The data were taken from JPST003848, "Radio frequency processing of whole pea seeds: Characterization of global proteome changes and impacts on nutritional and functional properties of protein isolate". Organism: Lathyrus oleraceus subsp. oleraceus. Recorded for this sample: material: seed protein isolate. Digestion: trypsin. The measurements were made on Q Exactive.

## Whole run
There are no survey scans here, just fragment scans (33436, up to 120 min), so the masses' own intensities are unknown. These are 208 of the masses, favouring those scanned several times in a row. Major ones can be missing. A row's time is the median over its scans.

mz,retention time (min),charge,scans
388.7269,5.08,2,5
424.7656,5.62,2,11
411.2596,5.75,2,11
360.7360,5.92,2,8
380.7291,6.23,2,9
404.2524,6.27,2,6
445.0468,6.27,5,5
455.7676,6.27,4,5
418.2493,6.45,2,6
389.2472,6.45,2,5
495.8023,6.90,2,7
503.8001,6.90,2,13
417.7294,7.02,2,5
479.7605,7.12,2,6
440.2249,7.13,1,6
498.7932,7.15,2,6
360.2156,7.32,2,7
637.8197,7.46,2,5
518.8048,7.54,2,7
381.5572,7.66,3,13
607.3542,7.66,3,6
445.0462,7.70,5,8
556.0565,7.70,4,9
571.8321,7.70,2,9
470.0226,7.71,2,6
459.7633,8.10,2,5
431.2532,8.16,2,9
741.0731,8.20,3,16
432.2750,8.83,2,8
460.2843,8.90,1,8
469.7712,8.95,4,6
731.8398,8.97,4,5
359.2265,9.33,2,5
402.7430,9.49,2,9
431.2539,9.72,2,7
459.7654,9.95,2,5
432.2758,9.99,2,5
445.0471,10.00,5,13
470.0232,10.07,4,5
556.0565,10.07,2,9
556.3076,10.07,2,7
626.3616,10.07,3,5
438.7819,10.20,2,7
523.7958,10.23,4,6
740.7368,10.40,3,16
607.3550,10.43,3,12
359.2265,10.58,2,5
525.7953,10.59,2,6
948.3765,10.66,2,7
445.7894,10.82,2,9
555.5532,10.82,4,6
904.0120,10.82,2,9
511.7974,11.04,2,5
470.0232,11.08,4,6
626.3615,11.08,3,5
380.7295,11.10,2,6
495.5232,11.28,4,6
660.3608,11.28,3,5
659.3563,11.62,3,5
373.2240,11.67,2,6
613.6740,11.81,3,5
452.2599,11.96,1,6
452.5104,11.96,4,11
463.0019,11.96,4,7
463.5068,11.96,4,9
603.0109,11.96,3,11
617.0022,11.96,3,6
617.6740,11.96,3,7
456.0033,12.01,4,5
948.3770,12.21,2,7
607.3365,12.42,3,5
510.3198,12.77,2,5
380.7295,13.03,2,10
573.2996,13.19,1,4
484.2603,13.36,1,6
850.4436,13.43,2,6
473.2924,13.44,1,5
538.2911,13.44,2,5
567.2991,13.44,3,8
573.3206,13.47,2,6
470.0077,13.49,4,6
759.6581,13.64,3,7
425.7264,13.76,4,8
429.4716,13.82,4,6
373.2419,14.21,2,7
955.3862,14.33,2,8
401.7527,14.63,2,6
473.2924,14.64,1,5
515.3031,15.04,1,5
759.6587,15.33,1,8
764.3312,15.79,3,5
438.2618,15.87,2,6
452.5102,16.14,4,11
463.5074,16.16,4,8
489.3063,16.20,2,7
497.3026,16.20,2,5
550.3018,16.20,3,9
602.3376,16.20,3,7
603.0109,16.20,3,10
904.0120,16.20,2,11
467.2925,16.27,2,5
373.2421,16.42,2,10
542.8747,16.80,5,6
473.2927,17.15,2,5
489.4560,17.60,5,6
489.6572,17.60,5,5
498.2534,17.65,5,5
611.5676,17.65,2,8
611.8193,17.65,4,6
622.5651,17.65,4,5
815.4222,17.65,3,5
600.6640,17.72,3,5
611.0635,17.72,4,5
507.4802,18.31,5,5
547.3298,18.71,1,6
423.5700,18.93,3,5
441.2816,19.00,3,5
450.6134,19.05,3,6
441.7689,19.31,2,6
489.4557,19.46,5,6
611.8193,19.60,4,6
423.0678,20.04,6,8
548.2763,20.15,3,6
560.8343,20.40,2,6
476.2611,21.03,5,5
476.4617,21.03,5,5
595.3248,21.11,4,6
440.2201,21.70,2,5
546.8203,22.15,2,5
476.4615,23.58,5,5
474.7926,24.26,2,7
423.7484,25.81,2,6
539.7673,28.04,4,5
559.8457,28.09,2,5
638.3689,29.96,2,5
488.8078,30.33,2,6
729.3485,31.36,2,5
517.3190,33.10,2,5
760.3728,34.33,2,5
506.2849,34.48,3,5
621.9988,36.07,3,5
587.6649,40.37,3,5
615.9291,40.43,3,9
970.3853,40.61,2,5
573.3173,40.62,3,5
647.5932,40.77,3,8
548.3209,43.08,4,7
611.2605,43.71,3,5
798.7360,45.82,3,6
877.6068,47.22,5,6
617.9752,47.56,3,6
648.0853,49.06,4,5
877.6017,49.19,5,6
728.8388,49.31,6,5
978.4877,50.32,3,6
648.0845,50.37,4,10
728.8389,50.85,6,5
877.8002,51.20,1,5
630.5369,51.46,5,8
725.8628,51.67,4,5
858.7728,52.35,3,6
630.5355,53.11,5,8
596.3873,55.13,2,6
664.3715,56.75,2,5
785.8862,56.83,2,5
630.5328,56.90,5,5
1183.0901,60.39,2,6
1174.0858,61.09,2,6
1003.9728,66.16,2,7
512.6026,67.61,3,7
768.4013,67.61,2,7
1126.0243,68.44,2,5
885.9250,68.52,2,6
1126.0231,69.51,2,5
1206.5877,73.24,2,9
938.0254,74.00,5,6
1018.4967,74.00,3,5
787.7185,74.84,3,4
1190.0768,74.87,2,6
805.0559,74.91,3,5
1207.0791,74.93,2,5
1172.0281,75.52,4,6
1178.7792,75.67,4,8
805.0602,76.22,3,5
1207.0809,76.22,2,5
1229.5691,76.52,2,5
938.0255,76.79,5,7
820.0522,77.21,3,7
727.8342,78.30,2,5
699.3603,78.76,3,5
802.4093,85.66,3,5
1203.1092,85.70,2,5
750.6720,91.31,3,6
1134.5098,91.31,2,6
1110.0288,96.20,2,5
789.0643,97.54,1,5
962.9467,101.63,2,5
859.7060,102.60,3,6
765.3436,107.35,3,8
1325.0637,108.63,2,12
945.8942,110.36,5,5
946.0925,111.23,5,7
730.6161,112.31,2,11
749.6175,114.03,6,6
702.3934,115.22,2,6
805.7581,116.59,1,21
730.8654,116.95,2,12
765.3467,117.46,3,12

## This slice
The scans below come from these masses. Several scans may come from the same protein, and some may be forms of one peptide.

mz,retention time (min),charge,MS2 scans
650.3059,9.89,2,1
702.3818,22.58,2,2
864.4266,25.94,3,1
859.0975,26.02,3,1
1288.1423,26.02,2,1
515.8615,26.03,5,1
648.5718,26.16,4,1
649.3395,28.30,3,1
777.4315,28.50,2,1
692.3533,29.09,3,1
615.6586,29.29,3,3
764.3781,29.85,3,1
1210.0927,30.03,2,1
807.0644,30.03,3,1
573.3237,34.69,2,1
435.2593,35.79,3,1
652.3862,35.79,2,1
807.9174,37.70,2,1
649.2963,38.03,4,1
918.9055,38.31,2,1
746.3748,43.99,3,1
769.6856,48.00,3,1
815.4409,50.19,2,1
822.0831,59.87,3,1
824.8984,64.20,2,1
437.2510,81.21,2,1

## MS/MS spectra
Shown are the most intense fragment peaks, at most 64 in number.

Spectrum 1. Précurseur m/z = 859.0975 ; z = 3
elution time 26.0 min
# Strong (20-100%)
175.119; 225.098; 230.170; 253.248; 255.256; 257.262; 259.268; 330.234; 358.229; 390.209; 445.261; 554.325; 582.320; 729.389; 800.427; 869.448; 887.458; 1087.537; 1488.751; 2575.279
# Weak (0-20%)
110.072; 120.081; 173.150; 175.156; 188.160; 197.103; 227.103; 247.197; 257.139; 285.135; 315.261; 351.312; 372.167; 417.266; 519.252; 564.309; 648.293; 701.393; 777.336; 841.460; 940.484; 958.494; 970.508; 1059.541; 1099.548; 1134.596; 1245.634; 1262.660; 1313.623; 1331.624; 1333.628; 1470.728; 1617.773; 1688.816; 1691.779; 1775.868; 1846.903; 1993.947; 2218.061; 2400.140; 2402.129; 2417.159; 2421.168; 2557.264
Peptide call: (+229.16)-QSHFASAEPEQK(+229.16)EEESQR
Posterior probability: 99%
From: Convicilin (CVCA, P13915)
What each peak is: 110.072 -> imm(H); 120.081 -> imm(F); 175.119 -> y1; 197.103 -> internal-SH-CO; 225.098 -> internal-SH; 227.103 -> internal-EP; 230.170 -> tag ion; 257.139 -> internal-HF-CO; 285.135 -> internal-HF; 330.234 -> a1; 358.229 -> b1; 372.167 -> internal-SHF; 390.209 -> y3; 417.266 -> a2; 445.261 -> b2; 519.252 -> y4; 554.325 -> a3; 564.309 -> b3-H2O; 582.320 -> b3; 648.293 -> y5; 701.393 -> a4; 729.389 -> b4; 777.336 -> y6; 800.427 -> b5; 841.460 -> internal-PEQK(+229.16)E; 869.448 -> b6-H2O; 887.458 -> b6; 940.484 -> b7-H2O; 958.494 -> b7; 970.508 -> internal-PEQK(+229.16)EE; 1059.541 -> a8; 1087.537 -> b8; 1134.596 -> y7; 1245.634 -> y8-NH3; 1262.660 -> y8; 1313.623 -> b10; 1470.728 -> y10-H2O; 1488.751 -> y10; 1688.816 -> y12; 1775.868 -> y13; 1846.903 -> y14; 2218.061 -> y17; 2575.279 -> precursor

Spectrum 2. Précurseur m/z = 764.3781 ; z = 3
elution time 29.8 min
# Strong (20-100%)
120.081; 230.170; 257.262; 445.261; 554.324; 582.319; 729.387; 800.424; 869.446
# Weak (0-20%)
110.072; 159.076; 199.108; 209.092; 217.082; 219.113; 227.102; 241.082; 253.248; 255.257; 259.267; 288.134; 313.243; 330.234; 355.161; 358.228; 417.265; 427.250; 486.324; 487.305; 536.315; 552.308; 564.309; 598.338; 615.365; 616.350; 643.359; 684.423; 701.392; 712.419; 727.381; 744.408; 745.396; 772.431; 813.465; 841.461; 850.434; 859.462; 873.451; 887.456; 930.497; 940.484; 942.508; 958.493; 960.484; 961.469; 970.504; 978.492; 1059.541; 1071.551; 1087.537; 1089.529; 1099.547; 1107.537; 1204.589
Relative to scan 1, the neutral mass is about 284.16 Da lighter. The peaks in common include scan 1's b1, b2, b3, b4, b5, b6, b7 and b8. Moved by the same mass: scan 1's y7 to 850.434 (y5 here), y8 to 978.492 (y6 here), y10 to 1204.589 (y8 here).
Peptide call: (+229.16)-QSHFASAEPEQK(+229.16)EEES
Posterior probability: 99%
From: Convicilin (CVCA, P13915)
What each peak is: 110.072 -> imm(H); 120.081 -> imm(F); 159.076 -> internal-AS; 199.108 -> internal-EP-CO; 209.092 -> internal-EP-H2O; 217.082 -> y2-H2O; 219.113 -> internal-FA; 227.102 -> internal-EP; 230.170 -> tag ion; 330.234 -> a1; 355.161 -> internal-PEQ; 358.228 -> b1; 417.265 -> a2; 427.250 -> b2-H2O; 445.261 -> b2; 486.324 -> internal-QK(+229.16); 487.305 -> internal-K(+229.16)E; 554.324 -> a3; 564.309 -> b3-H2O; 582.319 -> b3; 598.338 -> internal-K(+229.16)EE-H2O; 615.365 -> internal-EQK(+229.16); 616.350 -> internal-K(+229.16)EE; 701.392 -> a4; 712.419 -> internal-PEQK(+229.16); 729.387 -> b4; 744.408 -> internal-EQK(+229.16)E; 745.396 -> internal-K(+229.16)EEE; 772.431 -> a5; 800.424 -> b5; 841.461 -> internal-PEQK(+229.16)E; 850.434 -> y5; 859.462 -> a6; 869.446 -> b6-H2O; 887.456 -> b6; 930.497 -> a7; 940.484 -> b7-H2O; 958.493 -> b7; 960.484 -> y6-H2O; 961.469 -> y6-NH3; 970.504 -> internal-PEQK(+229.16)EE; 978.492 -> y6; 1059.541 -> a8; 1087.537 -> b8; 1089.529 -> y7-H2O; 1107.537 -> y7; 1204.589 -> y8

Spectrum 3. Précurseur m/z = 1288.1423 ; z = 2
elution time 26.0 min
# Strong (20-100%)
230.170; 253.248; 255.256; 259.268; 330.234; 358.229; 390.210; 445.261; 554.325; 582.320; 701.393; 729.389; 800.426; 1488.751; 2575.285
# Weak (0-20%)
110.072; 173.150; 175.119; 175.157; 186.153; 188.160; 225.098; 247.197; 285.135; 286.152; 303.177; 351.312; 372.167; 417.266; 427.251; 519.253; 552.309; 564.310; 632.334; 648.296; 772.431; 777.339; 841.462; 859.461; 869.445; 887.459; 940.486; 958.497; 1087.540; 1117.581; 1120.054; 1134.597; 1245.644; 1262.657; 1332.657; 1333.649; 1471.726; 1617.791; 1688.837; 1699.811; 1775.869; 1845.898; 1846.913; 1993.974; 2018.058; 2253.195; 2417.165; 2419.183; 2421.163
The same neutral mass as scan 1, at another charge and at about the same time. The peaks in common include scan 1's y5, y6, y7, y8, y10, y12, y13 and y14.
Peptide call: (+229.16)-QSHFASAEPEQK(+229.16)EEESQR
Posterior probability: 99%
From: Convicilin (CVCA, P13915)
What each peak is: 110.072 -> imm(H); 175.119 -> y1; 225.098 -> internal-SH; 230.170 -> tag ion; 285.135 -> internal-HF; 286.152 -> y2-NH3; 303.177 -> y2; 330.234 -> a1; 358.229 -> b1; 372.167 -> internal-SHF; 390.210 -> y3; 417.266 -> a2; 427.251 -> b2-H2O; 445.261 -> b2; 519.253 -> y4; 554.325 -> a3; 564.310 -> b3-H2O; 582.320 -> b3; 648.296 -> y5; 701.393 -> a4; 729.389 -> b4; 772.431 -> a5; 777.339 -> y6; 800.426 -> b5; 841.462 -> internal-PEQK(+229.16)E; 859.461 -> a6; 869.445 -> b6-H2O; 887.459 -> b6; 940.486 -> b7-H2O; 958.497 -> b7; 1087.540 -> b8; 1134.597 -> y7; 1262.657 -> y8; 1471.726 -> y10-NH3; 1488.751 -> y10; 1617.791 -> y11; 1688.837 -> y12; 1775.869 -> y13; 1846.913 -> y14; 1993.974 -> y15; 2575.285 -> precursor

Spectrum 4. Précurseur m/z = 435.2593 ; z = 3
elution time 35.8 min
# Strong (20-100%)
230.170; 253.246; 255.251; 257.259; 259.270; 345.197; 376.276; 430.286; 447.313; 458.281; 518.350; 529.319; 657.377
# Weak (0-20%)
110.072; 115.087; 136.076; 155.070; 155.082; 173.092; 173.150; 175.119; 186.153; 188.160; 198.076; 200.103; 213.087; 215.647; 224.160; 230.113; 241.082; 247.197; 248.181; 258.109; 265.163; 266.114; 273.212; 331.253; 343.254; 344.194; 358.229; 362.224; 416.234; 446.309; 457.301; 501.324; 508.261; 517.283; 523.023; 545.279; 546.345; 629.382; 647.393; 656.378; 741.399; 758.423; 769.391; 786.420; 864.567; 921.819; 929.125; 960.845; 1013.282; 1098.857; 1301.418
Peptide call: (+229.16)-DIAQEAAK(+229.16)
Posterior probability: 99%
From: Large ribosomal subunit protein eL24 (KIW84_062114, A0A9D4W684)
What each peak is: 200.103 -> internal-AQ; 215.647 -> y2-NH3(2+); 224.160 -> y2(2+); 230.113 -> internal-QE-CO; 230.170 -> tag ion; 258.109 -> internal-QE; 345.197 -> b1; 376.276 -> y1; 430.286 -> a2; 447.313 -> y2; 458.281 -> b2; 501.324 -> a3; 518.350 -> y3; 529.319 -> b3; 629.382 -> y4-H2O; 647.393 -> y4; 657.377 -> b4; 758.423 -> y5-NH3; 769.391 -> b5-NH3; 786.420 -> b5

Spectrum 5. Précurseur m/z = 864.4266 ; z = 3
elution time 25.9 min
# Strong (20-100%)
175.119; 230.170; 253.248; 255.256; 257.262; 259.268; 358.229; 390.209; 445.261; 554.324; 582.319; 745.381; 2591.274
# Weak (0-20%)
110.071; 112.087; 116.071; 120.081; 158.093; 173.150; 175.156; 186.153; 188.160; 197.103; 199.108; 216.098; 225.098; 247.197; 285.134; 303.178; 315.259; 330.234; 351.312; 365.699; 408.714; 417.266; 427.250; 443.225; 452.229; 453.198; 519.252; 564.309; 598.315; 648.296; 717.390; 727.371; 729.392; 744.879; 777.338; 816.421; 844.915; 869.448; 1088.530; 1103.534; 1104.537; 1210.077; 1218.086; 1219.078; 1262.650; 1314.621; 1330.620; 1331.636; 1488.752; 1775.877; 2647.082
Peptide call: (+229.16)-QSH(+15.99)FASAEPEQK(+229.16)EEESQR
Posterior probability: 25%
From: Convicilin (CVCA, P13915), if the peptide is right
What each peak is: 110.071 -> imm(H); 112.087 -> imm(R-NH3); 120.081 -> imm(F); 158.093 -> y1-NH3; 175.119 -> y1; 230.170 -> tag ion; 303.178 -> y2; 330.234 -> a1; 358.229 -> b1; 390.209 -> y3; 408.714 -> b5(2+); 417.266 -> a2; 427.250 -> b2-H2O; 443.225 -> b6-H2O(2+); 445.261 -> b2; 452.229 -> b6(2+); 519.252 -> y4; 598.315 -> b3; 648.296 -> y5; 717.390 -> a4; 727.371 -> b4-H2O; 744.879 -> y10(2+); 745.381 -> b4; 777.338 -> y6; 816.421 -> b5; 844.915 -> y12(2+); 1103.534 -> b8; 1262.650 -> y8; 1488.752 -> y10; 1775.877 -> y13; 2591.274 -> precursor

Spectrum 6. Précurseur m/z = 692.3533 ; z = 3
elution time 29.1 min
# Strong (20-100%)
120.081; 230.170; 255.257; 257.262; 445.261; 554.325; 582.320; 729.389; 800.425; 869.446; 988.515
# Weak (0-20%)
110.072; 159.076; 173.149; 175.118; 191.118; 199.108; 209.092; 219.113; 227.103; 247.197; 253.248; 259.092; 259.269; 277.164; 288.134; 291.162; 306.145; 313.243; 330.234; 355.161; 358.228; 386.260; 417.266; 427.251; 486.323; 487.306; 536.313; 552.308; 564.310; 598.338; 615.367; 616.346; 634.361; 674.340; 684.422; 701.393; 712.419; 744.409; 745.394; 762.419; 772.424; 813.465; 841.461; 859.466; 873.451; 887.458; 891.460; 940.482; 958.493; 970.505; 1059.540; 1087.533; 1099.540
Relative to scan 2, the neutral mass is about 216.07 Da lighter. Shared peaks include that scan's b1, b2, b3, b4, b5, b6, b7 and b8. Moved by the same mass: scan 2's y5 to 634.361 (y3 here), y6 to 762.419 (y4 here), y7 to 891.460 (y5 here), y8 to 988.515 (y6 here).
Peptide call: (+229.16)-QSHFASAEPEQK(+229.16)EE
Posterior probability: 99%
From: Convicilin (CVCA, P13915)
What each peak is: 110.072 -> imm(H); 120.081 -> imm(F); 159.076 -> internal-AS; 191.118 -> internal-FA-CO; 199.108 -> internal-EP-CO; 209.092 -> internal-EP-H2O; 219.113 -> internal-FA; 227.103 -> internal-EP; 230.170 -> tag ion; 259.092 -> y2-H2O; 288.134 -> internal-FAS-H2O; 306.145 -> internal-FAS; 330.234 -> a1; 355.161 -> internal-PEQ; 358.228 -> b1; 417.266 -> a2; 427.251 -> b2-H2O; 445.261 -> b2; 486.323 -> internal-QK(+229.16); 487.306 -> internal-K(+229.16)E; 554.325 -> a3; 564.310 -> b3-H2O; 582.320 -> b3; 615.367 -> internal-EQK(+229.16); 616.346 -> y3-H2O; 634.361 -> y3; 701.393 -> a4; 712.419 -> internal-PEQK(+229.16); 729.389 -> b4; 744.409 -> y4-H2O; 745.394 -> y4-NH3; 762.419 -> y4; 800.425 -> b5; 841.461 -> internal-PEQK(+229.16)E; 859.466 -> a6; 869.446 -> b6-H2O; 873.451 -> y5-H2O; 887.458 -> b6; 891.460 -> y5; 940.482 -> b7-H2O; 958.493 -> b7; 970.505 -> y6-H2O; 988.515 -> y6; 1059.540 -> a8; 1087.533 -> b8; 1099.540 -> y7-H2O

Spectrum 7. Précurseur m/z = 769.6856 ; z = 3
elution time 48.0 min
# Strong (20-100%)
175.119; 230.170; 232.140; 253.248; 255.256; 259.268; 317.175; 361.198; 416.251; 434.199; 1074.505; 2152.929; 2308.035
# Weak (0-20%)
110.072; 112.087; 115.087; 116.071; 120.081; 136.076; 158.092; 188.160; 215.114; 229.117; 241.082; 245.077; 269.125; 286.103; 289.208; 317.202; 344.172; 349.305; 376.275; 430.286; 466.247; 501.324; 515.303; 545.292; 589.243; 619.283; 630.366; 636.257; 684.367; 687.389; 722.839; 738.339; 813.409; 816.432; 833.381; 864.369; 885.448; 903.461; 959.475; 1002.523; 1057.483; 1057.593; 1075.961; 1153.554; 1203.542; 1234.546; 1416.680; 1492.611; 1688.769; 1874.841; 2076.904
Peptide call: (+229.16)-WEREEDEEQVEEEWR
Posterior probability: 99%
From: Convicilin (CVCA, P13915)
What each peak is: 112.087 -> imm(R-NH3); 158.092 -> y1-NH3; 175.119 -> y1; 230.170 -> tag ion; 344.172 -> y2-NH3; 361.198 -> y2; 416.251 -> b1; 545.292 -> b2; 619.283 -> y4; 684.367 -> b3-NH3; 813.409 -> b4-NH3; 959.475 -> b5; 1057.483 -> b6-NH3; 1074.505 -> b6; 1203.542 -> b7; 1688.769 -> b11

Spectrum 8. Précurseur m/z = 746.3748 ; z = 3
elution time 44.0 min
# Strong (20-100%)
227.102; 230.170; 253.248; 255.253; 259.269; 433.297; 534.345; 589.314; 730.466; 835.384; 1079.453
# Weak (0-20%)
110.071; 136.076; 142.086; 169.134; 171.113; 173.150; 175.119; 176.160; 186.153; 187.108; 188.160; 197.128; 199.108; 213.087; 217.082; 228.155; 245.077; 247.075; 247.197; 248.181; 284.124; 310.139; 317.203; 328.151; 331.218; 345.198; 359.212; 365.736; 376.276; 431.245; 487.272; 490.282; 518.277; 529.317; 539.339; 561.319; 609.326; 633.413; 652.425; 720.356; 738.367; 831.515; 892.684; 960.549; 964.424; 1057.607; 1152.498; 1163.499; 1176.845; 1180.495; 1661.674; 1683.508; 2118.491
Peptide call: (+229.16)-SNSAMDEDTPETPVTGK(+229.16)
Posterior probability: 99%
From: Ribosomal RNA processing protein 1 A (KIW84_074235, A0A9D4VTM8)
What each peak is: 230.170 -> tag ion; 310.139 -> internal-TPE-H2O; 317.203 -> b1; 328.151 -> internal-TPE; 365.736 -> y5(2+); 376.276 -> y1; 431.245 -> b2; 433.297 -> y2; 490.282 -> a3; 518.277 -> b3; 534.345 -> y3; 561.319 -> a4; 589.314 -> b4; 633.413 -> y4; 720.356 -> b5; 730.466 -> y5; 831.515 -> y6; 835.384 -> b6; 960.549 -> y7; 964.424 -> b7; 1057.607 -> y8; 1079.453 -> b8; 1152.498 -> a9; 1180.495 -> b9

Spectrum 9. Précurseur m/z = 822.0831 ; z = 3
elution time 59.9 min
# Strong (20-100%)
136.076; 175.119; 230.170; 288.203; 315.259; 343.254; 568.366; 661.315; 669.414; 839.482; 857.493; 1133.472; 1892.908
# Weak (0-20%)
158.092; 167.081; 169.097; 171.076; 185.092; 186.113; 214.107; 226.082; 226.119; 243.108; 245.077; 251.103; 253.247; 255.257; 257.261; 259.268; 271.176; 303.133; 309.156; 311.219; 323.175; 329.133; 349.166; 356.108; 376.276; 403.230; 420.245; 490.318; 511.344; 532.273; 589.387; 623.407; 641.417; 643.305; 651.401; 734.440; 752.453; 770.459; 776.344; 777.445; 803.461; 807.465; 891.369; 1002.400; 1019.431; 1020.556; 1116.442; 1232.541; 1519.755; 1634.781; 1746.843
Peptide call: (+229.16)-IPAGTTSYLVNQDDEEDLRV
Posterior probability: 90%
From: Convicilin (CVCA, P13915)
What each peak is: 136.076 -> imm(Y); 226.119 -> internal-PAG; 230.170 -> tag ion; 315.259 -> a1; 343.254 -> b1; 511.344 -> b3; 568.366 -> b4; 641.417 -> a5; 651.401 -> b5-H2O; 669.414 -> b5; 752.453 -> b6-H2O; 770.459 -> b6; 839.482 -> b7-H2O; 857.493 -> b7; 1020.556 -> b8; 1232.541 -> y10

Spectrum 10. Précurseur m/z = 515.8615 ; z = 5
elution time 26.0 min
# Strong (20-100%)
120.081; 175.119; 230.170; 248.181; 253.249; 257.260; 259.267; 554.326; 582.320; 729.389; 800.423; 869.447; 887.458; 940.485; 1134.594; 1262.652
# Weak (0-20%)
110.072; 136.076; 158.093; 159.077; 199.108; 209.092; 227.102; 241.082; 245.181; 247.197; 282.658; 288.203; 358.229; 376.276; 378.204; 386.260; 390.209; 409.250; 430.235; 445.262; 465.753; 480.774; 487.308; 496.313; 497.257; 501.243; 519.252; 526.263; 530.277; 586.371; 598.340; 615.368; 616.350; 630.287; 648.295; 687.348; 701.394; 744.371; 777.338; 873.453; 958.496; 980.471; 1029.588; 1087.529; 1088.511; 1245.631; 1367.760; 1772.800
Same neutral mass as scan 1, in a different charge state and at about the same time. Recurring here: that scan's b8, y1, y3, y4, y5, y6, y7 and y8.
Peptide call: (+229.16)-QSHFASAEPEQK(+229.16)EEESQR
Posterior probability: 99%
From: Convicilin (CVCA, P13915)
What each peak is: 110.072 -> imm(H); 120.081 -> imm(F); 158.093 -> y1-NH3; 159.077 -> internal-AS; 175.119 -> y1; 199.108 -> internal-EP-CO; 209.092 -> internal-EP-H2O; 227.102 -> internal-EP; 230.170 -> tag ion; 282.658 -> b3-H2O(2+); 358.229 -> b1; 390.209 -> y3; 445.262 -> b2; 487.308 -> internal-K(+229.16)E; 501.243 -> y4-H2O; 519.252 -> y4; 554.326 -> a3; 582.320 -> b3; 598.340 -> internal-K(+229.16)EE-H2O; 615.368 -> internal-EQK(+229.16); 616.350 -> internal-K(+229.16)EE; 630.287 -> y5-H2O; 648.295 -> y5; 687.348 -> y9-H2O(2+); 701.394 -> a4; 729.389 -> b4; 777.338 -> y6; 800.423 -> b5; 869.447 -> b6-H2O; 887.458 -> b6; 940.485 -> b7-H2O; 958.496 -> b7; 1087.529 -> b8; 1134.594 -> y7; 1245.631 -> y8-NH3; 1262.652 -> y8

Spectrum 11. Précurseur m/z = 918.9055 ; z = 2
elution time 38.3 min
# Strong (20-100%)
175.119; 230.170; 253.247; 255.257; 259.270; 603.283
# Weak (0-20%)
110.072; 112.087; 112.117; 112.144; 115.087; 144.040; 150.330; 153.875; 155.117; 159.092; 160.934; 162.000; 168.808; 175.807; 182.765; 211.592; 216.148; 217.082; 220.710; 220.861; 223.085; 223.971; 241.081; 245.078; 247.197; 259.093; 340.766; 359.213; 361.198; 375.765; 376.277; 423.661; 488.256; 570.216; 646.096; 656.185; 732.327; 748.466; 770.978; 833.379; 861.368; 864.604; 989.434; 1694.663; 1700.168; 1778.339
Peptide call: (+229.16)-EEDEEQVEEEWR selected as M+1
Posterior probability: 80%
Other contenders: (+229.16)-EEDEEQ(+0.98)VEEEWR, 10%
From: Convicilin (CVCA, P13915)
What each peak is (first sequence): 112.087 -> imm(R-NH3); 159.092 -> imm(W); 175.119 -> y1; 230.170 -> tag ion; 359.213 -> b1; 361.198 -> y2; 488.256 -> b2; 603.283 -> b3; 732.327 -> b4; 833.379 -> a5; 861.368 -> b5; 989.434 -> b6

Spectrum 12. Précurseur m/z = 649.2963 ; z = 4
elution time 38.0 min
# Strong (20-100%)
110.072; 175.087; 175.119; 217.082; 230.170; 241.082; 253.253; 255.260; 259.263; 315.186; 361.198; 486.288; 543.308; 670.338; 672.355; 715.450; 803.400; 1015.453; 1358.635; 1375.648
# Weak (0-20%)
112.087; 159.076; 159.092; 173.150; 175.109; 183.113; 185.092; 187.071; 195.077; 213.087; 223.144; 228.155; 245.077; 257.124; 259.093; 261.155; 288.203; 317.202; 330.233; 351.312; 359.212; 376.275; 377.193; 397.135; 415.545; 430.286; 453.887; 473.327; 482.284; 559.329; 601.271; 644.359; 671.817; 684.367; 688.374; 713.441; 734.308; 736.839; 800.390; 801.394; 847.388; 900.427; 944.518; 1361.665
Peptide call: (+229.16)-ERWEREEDEEQ(+0.98)VEEEWR selected as M+1
Posterior probability: 30%
Other contenders: (+229.16)-ERWEREEDEEQVEEEWR selected as M+2, 5%
From: Convicilin (CVCA, P13915), if the peptide is right
What each peak is (first sequence): 112.087 -> imm(R-NH3); 159.092 -> imm(W); 175.119 -> y1; 230.170 -> tag ion; 359.212 -> b1; 361.198 -> y2; 415.545 -> b7(3+); 453.887 -> b8(3+); 601.271 -> y4-H2O; 671.817 -> b8-NH3(2+); 684.367 -> b3-NH3; 847.388 -> y6

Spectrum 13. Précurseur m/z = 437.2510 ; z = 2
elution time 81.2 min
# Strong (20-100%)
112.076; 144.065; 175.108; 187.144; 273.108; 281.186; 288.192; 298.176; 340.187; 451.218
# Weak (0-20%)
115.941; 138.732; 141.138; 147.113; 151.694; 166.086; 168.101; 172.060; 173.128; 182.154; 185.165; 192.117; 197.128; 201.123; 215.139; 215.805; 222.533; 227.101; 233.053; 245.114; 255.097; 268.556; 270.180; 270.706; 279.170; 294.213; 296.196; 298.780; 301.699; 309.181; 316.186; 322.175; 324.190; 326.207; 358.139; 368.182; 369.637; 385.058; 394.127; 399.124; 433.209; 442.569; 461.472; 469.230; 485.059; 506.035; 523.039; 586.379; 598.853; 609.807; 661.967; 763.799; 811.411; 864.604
Peptide call: no confident match

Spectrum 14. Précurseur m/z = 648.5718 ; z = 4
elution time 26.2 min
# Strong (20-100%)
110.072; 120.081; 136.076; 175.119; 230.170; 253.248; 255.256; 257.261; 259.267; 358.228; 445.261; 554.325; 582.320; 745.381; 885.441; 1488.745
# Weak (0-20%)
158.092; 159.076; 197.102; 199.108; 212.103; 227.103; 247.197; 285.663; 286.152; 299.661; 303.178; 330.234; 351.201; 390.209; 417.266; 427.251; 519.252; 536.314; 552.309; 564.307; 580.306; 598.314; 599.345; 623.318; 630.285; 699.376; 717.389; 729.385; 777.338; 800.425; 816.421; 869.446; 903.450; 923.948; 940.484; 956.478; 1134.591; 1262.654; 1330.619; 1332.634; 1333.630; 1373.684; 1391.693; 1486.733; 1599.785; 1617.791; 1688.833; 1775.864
Against scan 10, the neutral mass is about 15.99 Da heavier. Recurring here: that scan's b1, b2, y1, y3, y4, y6, y7 and y8. Shifted by that mass: that scan's b3 to 598.314, b4 to 745.381, b5 to 816.421, b6 to 903.450.
Peptide call: (+229.16)-QSH(+15.99)FASAEPEQK(+229.16)EEESQR
Posterior probability: 90%
From: Convicilin (CVCA, P13915)
What each peak is: 110.072 -> imm(H); 120.081 -> imm(F); 158.092 -> y1-NH3; 159.076 -> internal-AS; 175.119 -> y1; 199.108 -> internal-EP-CO; 227.103 -> internal-EP; 230.170 -> tag ion; 286.152 -> y2-NH3; 299.661 -> b3(2+); 303.178 -> y2; 330.234 -> a1; 358.228 -> b1; 390.209 -> y3; 417.266 -> a2; 427.251 -> b2-H2O; 445.261 -> b2; 519.252 -> y4; 580.306 -> b3-H2O; 598.314 -> b3; 623.318 -> y8-NH3(2+); 630.285 -> y5-H2O; 717.389 -> a4; 745.381 -> b4; 777.338 -> y6; 816.421 -> b5; 885.441 -> b6-H2O; 903.450 -> b6; 923.948 -> y14(2+); 956.478 -> b7-H2O; 1134.591 -> y7; 1262.654 -> y8; 1373.684 -> y9-H2O; 1391.693 -> y9; 1488.745 -> y10; 1599.785 -> y11-H2O; 1617.791 -> y11; 1688.833 -> y12; 1775.864 -> y13

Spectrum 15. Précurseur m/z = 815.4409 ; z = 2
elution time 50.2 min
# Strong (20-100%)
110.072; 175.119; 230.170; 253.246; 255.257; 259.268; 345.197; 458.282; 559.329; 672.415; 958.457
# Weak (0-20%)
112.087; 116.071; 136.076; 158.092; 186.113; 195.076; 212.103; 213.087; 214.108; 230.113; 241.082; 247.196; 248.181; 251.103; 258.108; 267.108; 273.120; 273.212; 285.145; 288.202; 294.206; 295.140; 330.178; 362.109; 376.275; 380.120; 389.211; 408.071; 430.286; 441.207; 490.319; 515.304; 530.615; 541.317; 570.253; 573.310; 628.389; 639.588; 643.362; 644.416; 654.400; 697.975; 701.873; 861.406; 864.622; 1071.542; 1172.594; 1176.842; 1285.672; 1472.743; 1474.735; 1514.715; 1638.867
Peptide call: (+229.16)-DLTLPGSAQEVDR
Posterior probability: 75%
What each peak is: 112.087 -> imm(R-NH3); 158.092 -> y1-NH3; 175.119 -> y1; 230.170 -> tag ion; 273.120 -> y2-NH3; 345.197 -> b1; 389.211 -> y3; 430.286 -> a2; 441.207 -> internal-PGSAQ; 458.282 -> b2; 541.317 -> b3-H2O; 559.329 -> b3; 570.253 -> internal-PGSAQE; 644.416 -> a4; 654.400 -> b4-H2O; 672.415 -> b4; 861.406 -> y8; 958.457 -> y9; 1071.542 -> y10; 1172.594 -> y11; 1285.672 -> y12

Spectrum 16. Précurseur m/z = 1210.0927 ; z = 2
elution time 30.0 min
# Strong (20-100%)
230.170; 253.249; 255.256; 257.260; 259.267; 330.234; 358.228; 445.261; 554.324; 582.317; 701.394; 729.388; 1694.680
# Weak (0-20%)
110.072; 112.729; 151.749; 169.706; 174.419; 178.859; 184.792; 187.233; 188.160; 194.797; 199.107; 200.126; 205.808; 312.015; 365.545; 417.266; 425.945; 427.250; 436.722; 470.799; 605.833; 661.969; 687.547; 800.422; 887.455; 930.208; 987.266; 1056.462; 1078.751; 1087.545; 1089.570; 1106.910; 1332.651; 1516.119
Against scan 2, this peptide measures about 128.06 Da heavier. The peaks in common include scan 2's b1, b2, b3, b4, b5, b6 and b8. Shifted by that mass: scan 2's y8 to 1332.651 (y9 here).
Peptide call: (+229.16)-QSHFASAEPEQK(+229.16)EEESQ
Posterior probability: 90%
From: Convicilin (CVCA, P13915)
What each peak is: 110.072 -> imm(H); 230.170 -> tag ion; 330.234 -> a1; 358.228 -> b1; 417.266 -> a2; 427.250 -> b2-H2O; 445.261 -> b2; 554.324 -> a3; 582.317 -> b3; 701.394 -> a4; 729.388 -> b4; 800.422 -> b5; 887.455 -> b6; 1087.545 -> b8; 1332.651 -> y9

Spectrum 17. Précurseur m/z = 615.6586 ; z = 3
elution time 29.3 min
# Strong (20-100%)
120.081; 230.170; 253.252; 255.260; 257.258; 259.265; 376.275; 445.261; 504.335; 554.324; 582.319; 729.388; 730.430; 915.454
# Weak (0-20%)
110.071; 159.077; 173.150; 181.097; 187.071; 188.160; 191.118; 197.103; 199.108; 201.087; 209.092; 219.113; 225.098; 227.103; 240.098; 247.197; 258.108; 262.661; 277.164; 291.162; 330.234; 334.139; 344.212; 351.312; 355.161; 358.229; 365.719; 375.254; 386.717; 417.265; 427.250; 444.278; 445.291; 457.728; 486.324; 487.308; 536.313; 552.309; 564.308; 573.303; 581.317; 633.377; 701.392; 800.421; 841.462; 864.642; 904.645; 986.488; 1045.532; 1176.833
Relative to scan 6, this peptide measures about 230.08 Da lighter. Recurring here: that scan's b1, b2, b3, b4 and b5.
Peptide call: (+229.16)-QSHFAS(+27.99)AEPEQK(+229.16)
Posterior probability: 90%
From: Convicilin (CVCA, P13915)
What each peak is: 110.071 -> imm(H); 120.081 -> imm(F); 159.077 -> internal-AS(+27.99)-CO; 187.071 -> internal-AS(+27.99); 191.118 -> internal-FA-CO; 197.103 -> internal-SH-CO; 199.108 -> internal-EP-CO; 201.087 -> internal-AE; 209.092 -> internal-EP-H2O; 219.113 -> internal-FA; 225.098 -> internal-SH; 227.103 -> internal-EP; 230.170 -> tag ion; 240.098 -> internal-EQ-H2O; 258.108 -> internal-EQ; 330.234 -> a1; 334.139 -> internal-FAS(+27.99); 355.161 -> internal-PEQ; 358.229 -> b1; 365.719 -> y4(2+); 376.275 -> y1; 417.265 -> a2; 427.250 -> b2-H2O; 445.261 -> b2; 486.324 -> y2-H2O; 487.308 -> y2-NH3; 504.335 -> y2; 554.324 -> a3; 564.308 -> b3-H2O; 582.319 -> b3; 633.377 -> y3; 701.392 -> a4; 729.388 -> b4; 730.430 -> y4; 800.421 -> b5; 841.462 -> y5-H2O; 915.454 -> b6; 986.488 -> b7; 1045.532 -> y7

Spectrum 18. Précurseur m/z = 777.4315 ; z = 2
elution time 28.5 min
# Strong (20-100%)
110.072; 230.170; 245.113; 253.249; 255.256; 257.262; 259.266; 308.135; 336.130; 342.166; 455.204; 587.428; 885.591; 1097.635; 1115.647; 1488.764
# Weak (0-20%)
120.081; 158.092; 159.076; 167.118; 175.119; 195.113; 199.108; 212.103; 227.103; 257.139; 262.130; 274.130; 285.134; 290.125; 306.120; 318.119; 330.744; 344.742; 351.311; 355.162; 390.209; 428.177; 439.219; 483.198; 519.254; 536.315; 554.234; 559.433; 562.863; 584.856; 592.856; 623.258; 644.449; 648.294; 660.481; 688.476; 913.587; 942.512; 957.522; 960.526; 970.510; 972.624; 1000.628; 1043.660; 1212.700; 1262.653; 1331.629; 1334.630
Peptide call: (+229.16)-K(+229.16)TPQSDPPPE
Posterior probability: 99%
From: Lipocalin/cytosolic fatty-acid binding domain-containing protein (KIW84_040232, A0A9D4X6Z1)
What each peak is: 227.103 -> y2-H2O; 230.170 -> tag ion; 245.113 -> y2; 342.166 -> y3; 428.177 -> internal-PQSD; 439.219 -> y4; 559.433 -> a1; 587.428 -> b1; 660.481 -> a2; 688.476 -> b2; 885.591 -> a4; 913.587 -> b4; 972.624 -> a5; 1000.628 -> b5; 1097.635 -> b6-H2O; 1115.647 -> b6; 1212.700 -> b7

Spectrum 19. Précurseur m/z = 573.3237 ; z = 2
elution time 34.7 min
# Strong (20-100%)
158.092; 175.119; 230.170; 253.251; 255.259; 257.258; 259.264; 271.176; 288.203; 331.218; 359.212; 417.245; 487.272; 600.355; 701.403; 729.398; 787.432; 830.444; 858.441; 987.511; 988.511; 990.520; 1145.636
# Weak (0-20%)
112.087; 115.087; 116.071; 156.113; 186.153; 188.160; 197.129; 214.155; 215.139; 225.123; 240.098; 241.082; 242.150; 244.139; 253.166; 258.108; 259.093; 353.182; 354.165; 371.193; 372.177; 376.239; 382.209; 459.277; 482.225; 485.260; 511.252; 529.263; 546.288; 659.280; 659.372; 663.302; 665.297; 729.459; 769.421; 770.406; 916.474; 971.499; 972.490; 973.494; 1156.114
Peptide call: (+229.16)-EQIEELR
Posterior probability: 99%
From: Convicilin (CVCA, P13915)
What each peak is: 112.087 -> imm(R-NH3); 158.092 -> y1-NH3; 175.119 -> y1; 214.155 -> internal-QI-CO; 230.170 -> tag ion; 241.082 -> internal-EE-H2O; 242.150 -> internal-QI; 259.093 -> internal-EE; 271.176 -> y2-NH3; 288.203 -> y2; 331.218 -> a1; 353.182 -> internal-QIE-H2O; 354.165 -> internal-IEE-H2O; 359.212 -> b1; 371.193 -> internal-QIE; 372.177 -> internal-IEE; 417.245 -> y3; 459.277 -> a2; 485.260 -> internal-IEEL; 487.272 -> b2; 529.263 -> y4-NH3; 546.288 -> y4; 600.355 -> b3; 659.372 -> y5; 701.403 -> a4; 729.398 -> b4; 769.421 -> y6-H2O; 770.406 -> y6-NH3; 787.432 -> y6; 830.444 -> a5; 858.441 -> b5; 1145.636 -> precursor

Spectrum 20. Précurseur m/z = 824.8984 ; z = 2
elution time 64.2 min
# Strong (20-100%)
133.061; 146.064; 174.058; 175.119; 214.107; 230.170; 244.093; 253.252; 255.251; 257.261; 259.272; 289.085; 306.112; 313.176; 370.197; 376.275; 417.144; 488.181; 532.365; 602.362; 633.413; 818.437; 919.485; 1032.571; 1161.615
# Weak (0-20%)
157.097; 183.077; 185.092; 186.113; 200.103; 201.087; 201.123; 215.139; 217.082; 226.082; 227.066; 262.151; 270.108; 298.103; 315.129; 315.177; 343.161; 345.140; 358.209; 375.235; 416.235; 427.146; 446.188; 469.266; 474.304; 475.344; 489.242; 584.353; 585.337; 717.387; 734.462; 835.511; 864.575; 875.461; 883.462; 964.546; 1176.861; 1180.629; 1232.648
Peptide call: (+42.01)-MDQAELTTDQVLSR
Posterior probability: 99%
From: V-type proton ATPase subunit H (KIW84_042760, A0A9D5AQX7)
What each peak is: 146.064 -> a1; 174.058 -> b1; 175.119 -> y1; 262.151 -> y2; 289.085 -> b2; 315.129 -> internal-DQA; 343.161 -> internal-DQV; 345.140 -> internal-TDQ; 358.209 -> y3-NH3; 375.235 -> y3; 417.144 -> b3; 446.188 -> internal-TTDQ; 474.304 -> y4; 488.181 -> b4; 584.353 -> y5-H2O; 585.337 -> y5-NH3; 602.362 -> y5; 717.387 -> y6; 818.437 -> y7; 919.485 -> y8; 1032.571 -> y9; 1161.615 -> y10; 1232.648 -> y11

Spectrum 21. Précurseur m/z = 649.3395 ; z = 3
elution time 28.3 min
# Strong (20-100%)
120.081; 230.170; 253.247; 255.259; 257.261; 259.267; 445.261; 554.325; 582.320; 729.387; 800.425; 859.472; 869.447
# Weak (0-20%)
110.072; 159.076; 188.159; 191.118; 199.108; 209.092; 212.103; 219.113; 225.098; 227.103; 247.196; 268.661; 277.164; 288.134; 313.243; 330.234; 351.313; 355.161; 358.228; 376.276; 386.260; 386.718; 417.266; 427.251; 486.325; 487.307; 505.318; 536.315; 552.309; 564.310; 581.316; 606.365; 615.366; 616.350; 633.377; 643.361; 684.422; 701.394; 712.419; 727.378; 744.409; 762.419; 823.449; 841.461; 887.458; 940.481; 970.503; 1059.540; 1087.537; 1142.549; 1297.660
Compared with scan 6, this peptide measures about 129.04 Da lighter. Shared peaks include scan 6's b1, b2, b3, b4, b5, b6 and b8. Moved by the same mass: that scan's y3 to 505.318 (y2 here), y4 to 633.377 (y3 here), y5 to 762.419 (y4 here), y6 to 859.472 (y5 here).
Peptide call: (+229.16)-QSHFASAEPEQK(+229.16)E
Posterior probability: 99%
From: Convicilin (CVCA, P13915)
What each peak is: 110.072 -> imm(H); 120.081 -> imm(F); 159.076 -> internal-AS; 191.118 -> internal-FA-CO; 199.108 -> internal-EP-CO; 209.092 -> internal-EP-H2O; 219.113 -> internal-FA; 225.098 -> internal-SH; 227.103 -> internal-EP; 230.170 -> tag ion; 330.234 -> a1; 355.161 -> internal-PEQ; 358.228 -> b1; 417.266 -> a2; 427.251 -> b2-H2O; 445.261 -> b2; 486.325 -> internal-QK(+229.16); 487.307 -> y2-H2O; 505.318 -> y2; 554.325 -> a3; 564.310 -> b3-H2O; 582.320 -> b3; 615.366 -> y3-H2O; 616.350 -> y3-NH3; 633.377 -> y3; 701.394 -> a4; 712.419 -> internal-PEQK(+229.16); 729.387 -> b4; 744.409 -> y4-H2O; 762.419 -> y4; 800.425 -> b5; 841.461 -> y5-H2O; 859.472 -> y5; 869.447 -> b6-H2O; 887.458 -> b6; 940.481 -> b7-H2O; 970.503 -> y6-H2O; 1059.540 -> a8; 1087.537 -> b8

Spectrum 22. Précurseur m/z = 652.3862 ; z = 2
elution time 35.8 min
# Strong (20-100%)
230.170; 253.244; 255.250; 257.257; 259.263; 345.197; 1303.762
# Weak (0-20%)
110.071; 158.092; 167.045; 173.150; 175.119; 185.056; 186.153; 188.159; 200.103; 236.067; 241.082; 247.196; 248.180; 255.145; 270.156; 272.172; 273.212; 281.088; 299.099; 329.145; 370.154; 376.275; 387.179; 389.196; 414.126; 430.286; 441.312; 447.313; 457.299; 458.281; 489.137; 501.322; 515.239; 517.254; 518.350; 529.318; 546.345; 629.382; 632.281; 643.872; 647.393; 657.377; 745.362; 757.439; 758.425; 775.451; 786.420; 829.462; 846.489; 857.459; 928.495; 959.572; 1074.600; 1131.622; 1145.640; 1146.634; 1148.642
The same neutral mass as scan 4, at another charge and at about the same time. The peaks in common include scan 4's b2, b3, b4, b5, y1, y2, y3 and y4.
Peptide call: (+229.16)-DIAQEAAK(+229.16)
Posterior probability: 99%
From: Large ribosomal subunit protein eL24 (KIW84_062114, A0A9D4W684)
What each peak is: 230.170 -> tag ion; 329.145 -> internal-AQE; 345.197 -> b1; 376.275 -> y1; 430.286 -> a2; 447.313 -> y2; 458.281 -> b2; 501.322 -> a3; 518.350 -> y3; 529.318 -> b3; 629.382 -> y4-H2O; 643.872 -> precursor-NH3(2+); 647.393 -> y4; 657.377 -> b4; 757.439 -> y5-H2O; 758.425 -> y5-NH3; 775.451 -> y5; 786.420 -> b5; 829.462 -> y6-NH3; 846.489 -> y6; 857.459 -> b6; 928.495 -> b7; 959.572 -> y7; 1303.762 -> precursor

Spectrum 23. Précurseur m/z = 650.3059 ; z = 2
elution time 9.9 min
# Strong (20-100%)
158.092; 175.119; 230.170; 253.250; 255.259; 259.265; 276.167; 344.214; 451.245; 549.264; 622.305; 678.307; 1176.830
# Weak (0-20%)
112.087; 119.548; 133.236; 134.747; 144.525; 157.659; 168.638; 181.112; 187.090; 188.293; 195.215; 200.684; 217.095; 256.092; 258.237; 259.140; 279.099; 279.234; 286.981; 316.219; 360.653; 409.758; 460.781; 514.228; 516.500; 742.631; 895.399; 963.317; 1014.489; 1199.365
Peptide call: (+229.16)-NYDEGSETR
Posterior probability: 99%
From: Convicilin (CVCA, P13915)
What each peak is: 112.087 -> imm(R-NH3); 158.092 -> y1-NH3; 175.119 -> y1; 230.170 -> tag ion; 259.140 -> y2-NH3; 276.167 -> y2; 316.219 -> a1; 344.214 -> b1; 549.264 -> y5; 622.305 -> b3; 678.307 -> y6; 895.399 -> b6

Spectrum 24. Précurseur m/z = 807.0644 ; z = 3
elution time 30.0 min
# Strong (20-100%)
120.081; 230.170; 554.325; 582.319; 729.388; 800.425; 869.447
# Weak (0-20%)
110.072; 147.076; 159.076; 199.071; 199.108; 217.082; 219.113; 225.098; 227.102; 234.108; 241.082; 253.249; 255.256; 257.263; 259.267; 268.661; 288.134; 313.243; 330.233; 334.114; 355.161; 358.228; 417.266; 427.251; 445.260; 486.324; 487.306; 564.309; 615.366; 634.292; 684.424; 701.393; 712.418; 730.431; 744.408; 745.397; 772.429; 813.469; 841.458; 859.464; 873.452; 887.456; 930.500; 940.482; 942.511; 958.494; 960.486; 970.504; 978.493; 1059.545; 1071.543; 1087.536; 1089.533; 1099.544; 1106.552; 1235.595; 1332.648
The same neutral mass as scan 16, in a different charge state and at about the same time. Recurring here: that scan's b1, b2, b3, b4, b5, b6, b8 and y9.
Peptide call: (+229.16)-QSHFASAEPEQK(+229.16)EEESQ
Posterior probability: 99%
From: Convicilin (CVCA, P13915)
What each peak is: 110.072 -> imm(H); 120.081 -> imm(F); 147.076 -> y1; 159.076 -> internal-AS; 199.108 -> internal-EP-CO; 217.082 -> y2-NH3; 219.113 -> internal-FA; 225.098 -> internal-SH; 227.102 -> internal-EP; 230.170 -> tag ion; 234.108 -> y2; 330.233 -> a1; 355.161 -> internal-PEQ; 358.228 -> b1; 417.266 -> a2; 427.251 -> b2-H2O; 445.260 -> b2; 486.324 -> internal-QK(+229.16); 487.306 -> internal-K(+229.16)E; 554.325 -> a3; 564.309 -> b3-H2O; 582.319 -> b3; 615.366 -> internal-EQK(+229.16); 701.393 -> a4; 712.418 -> internal-PEQK(+229.16); 729.388 -> b4; 744.408 -> internal-EQK(+229.16)E; 745.397 -> internal-K(+229.16)EEE; 772.429 -> a5; 800.425 -> b5; 841.458 -> internal-PEQK(+229.16)E; 859.464 -> a6; 869.447 -> b6-H2O; 887.456 -> b6; 930.500 -> a7; 940.482 -> b7-H2O; 958.494 -> b7; 960.486 -> y6-H2O; 970.504 -> internal-PEQK(+229.16)EE; 978.493 -> y6; 1059.545 -> a8; 1087.536 -> b8; 1089.533 -> y7-NH3; 1106.552 -> y7; 1235.595 -> y8; 1332.648 -> y9

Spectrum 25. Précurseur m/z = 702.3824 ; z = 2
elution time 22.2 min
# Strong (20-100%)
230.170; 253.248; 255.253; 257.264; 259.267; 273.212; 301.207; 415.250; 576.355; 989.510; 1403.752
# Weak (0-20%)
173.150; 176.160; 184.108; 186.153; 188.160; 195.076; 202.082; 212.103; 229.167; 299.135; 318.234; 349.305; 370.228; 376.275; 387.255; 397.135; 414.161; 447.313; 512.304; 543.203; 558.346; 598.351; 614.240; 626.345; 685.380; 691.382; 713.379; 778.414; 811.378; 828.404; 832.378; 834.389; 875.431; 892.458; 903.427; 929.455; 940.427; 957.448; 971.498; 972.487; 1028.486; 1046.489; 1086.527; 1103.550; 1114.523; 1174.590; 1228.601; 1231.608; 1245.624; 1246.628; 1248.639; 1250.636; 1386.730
Peptide call: (+229.16)-ANPNSDEAK(+229.16)
Posterior probability: 99%
From: Lipocalin/cytosolic fatty-acid binding domain-containing protein (KIW84_040232, A0A9D4X6Z1)
What each peak is: 230.170 -> tag ion; 273.212 -> a1; 299.135 -> internal-PNS; 301.207 -> b1; 376.275 -> y1; 387.255 -> a2; 414.161 -> internal-PNSD; 415.250 -> b2; 447.313 -> y2; 512.304 -> b3; 543.203 -> internal-PNSDE; 558.346 -> y3-H2O; 576.355 -> y3; 598.351 -> a4; 614.240 -> internal-PNSDEA; 626.345 -> b4; 685.380 -> a5; 691.382 -> y4; 713.379 -> b5; 778.414 -> y5; 811.378 -> b6-NH3; 828.404 -> b6; 875.431 -> y6-NH3; 892.458 -> y6; 929.455 -> a7; 940.427 -> b7-NH3; 957.448 -> b7; 971.498 -> y7-H2O; 972.487 -> y7-NH3; 989.510 -> y7; 1028.486 -> b8; 1086.527 -> y8-NH3; 1103.550 -> y8; 1403.752 -> precursor

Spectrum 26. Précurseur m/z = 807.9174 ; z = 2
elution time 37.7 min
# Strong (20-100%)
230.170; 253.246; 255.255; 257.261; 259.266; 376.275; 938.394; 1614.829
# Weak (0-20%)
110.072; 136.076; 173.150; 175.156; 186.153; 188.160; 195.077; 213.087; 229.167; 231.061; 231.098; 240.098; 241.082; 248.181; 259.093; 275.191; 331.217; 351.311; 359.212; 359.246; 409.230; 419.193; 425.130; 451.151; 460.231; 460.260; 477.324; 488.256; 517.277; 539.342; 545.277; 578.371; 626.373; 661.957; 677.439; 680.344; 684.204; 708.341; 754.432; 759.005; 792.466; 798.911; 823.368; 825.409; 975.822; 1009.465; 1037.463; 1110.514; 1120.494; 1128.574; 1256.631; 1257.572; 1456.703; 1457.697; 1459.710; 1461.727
Peptide call: (+229.16)-EEGYDDVTTK(+229.16)
Posterior probability: 99%
From: Lipocalin/cytosolic fatty-acid binding domain-containing protein (KIW84_040232, A0A9D4X6Z1)
What each peak is: 136.076 -> imm(Y); 230.170 -> tag ion; 331.217 -> a1; 359.212 -> b1; 359.246 -> y1-NH3; 376.275 -> y1; 460.260 -> a2; 477.324 -> y2; 488.256 -> b2; 517.277 -> a3; 545.277 -> b3; 578.371 -> y3; 677.439 -> y4; 680.344 -> a4; 708.341 -> b4; 792.466 -> y5; 798.911 -> precursor-H2O(2+); 823.368 -> b5; 938.394 -> b6; 1009.465 -> a7; 1037.463 -> b7; 1120.494 -> b8-H2O; 1256.631 -> y9; 1614.829 -> precursor

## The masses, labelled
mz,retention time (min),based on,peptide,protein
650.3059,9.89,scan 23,(+229.16)-NYDEGSETR,CVCA
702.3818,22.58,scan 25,(+229.16)-ANPNSDEAK(+229.16),Lipocalin/cytosolic fatty-acid binding domain-containing protein (A0A9D4X6Z1)
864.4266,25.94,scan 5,(+229.16)-QSH(+15.99)FASAEPEQK(+229.16)EEESQR (only a guess),"CVCA, if the peptide is right"
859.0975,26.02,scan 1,(+229.16)-QSHFASAEPEQK(+229.16)EEESQR,CVCA
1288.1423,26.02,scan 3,(+229.16)-QSHFASAEPEQK(+229.16)EEESQR,CVCA
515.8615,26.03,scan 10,(+229.16)-QSHFASAEPEQK(+229.16)EEESQR,CVCA
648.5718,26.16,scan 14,(+229.16)-QSH(+15.99)FASAEPEQK(+229.16)EEESQR,CVCA
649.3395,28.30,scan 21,(+229.16)-QSHFASAEPEQK(+229.16)E,CVCA
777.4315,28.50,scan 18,(+229.16)-K(+229.16)TPQSDPPPE,Lipocalin/cytosolic fatty-acid binding domain-containing protein (A0A9D4X6Z1)
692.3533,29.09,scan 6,(+229.16)-QSHFASAEPEQK(+229.16)EE,CVCA
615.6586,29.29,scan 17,(+229.16)-QSHFAS(+27.99)AEPEQK(+229.16),CVCA
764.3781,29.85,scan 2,(+229.16)-QSHFASAEPEQK(+229.16)EEES,CVCA
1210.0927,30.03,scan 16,(+229.16)-QSHFASAEPEQK(+229.16)EEESQ,CVCA
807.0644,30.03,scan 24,(+229.16)-QSHFASAEPEQK(+229.16)EEESQ,CVCA
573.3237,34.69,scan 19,(+229.16)-EQIEELR,CVCA
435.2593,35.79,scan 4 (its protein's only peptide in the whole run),(+229.16)-DIAQEAAK(+229.16),Large ribosomal subunit protein eL24 (A0A9D4W684) (rests on one peptide)
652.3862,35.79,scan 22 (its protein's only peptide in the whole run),(+229.16)-DIAQEAAK(+229.16),Large ribosomal subunit protein eL24 (A0A9D4W684) (rests on one peptide)
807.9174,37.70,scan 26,(+229.16)-EEGYDDVTTK(+229.16),Lipocalin/cytosolic fatty-acid binding domain-containing protein (A0A9D4X6Z1)
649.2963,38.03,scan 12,(+229.16)-ERWEREEDEEQ(+0.98)VEEEWR selected as M+1 (only a guess),"CVCA, if the peptide is right"
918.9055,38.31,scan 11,(+229.16)-EEDEEQVEEEWR selected as M+1 (uncertain),CVCA
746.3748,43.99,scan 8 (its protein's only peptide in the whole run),(+229.16)-SNSAMDEDTPETPVTGK(+229.16),Ribosomal RNA processing protein 1 A (A0A9D4VTM8) (rests on one peptide)
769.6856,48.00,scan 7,(+229.16)-WEREEDEEQVEEEWR,CVCA
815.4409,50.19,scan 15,(+229.16)-DLTLPGSAQEVDR (uncertain),-
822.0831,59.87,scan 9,(+229.16)-IPAGTTSYLVNQDDEEDLRV,CVCA
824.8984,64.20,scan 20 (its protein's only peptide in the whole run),(+42.01)-MDQAELTTDQVLSR,V-type proton ATPase subunit H (A0A9D5AQX7) (rests on one peptide)
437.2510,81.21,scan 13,unknown,-

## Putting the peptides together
- Scans 1, 2, 3, 6, 7, 9, 10, 11, 14, 16, 17, 19, 21, 23 and 24: 11 peptides of Convicilin (CVCA, P13915). These scans cover residues 29-37, 94-108, 246-265, 346-352 and 541-558 of its 571 residues. Scans 5 and 12 may belong here too.
- Scans 18, 25 and 26: 3 peptides of Lipocalin/cytosolic fatty-acid binding domain-containing protein (KIW84_040232, A0A9D4X6Z1). These scans cover residues 76-84, 149-158 and 161-170 of its 170 residues.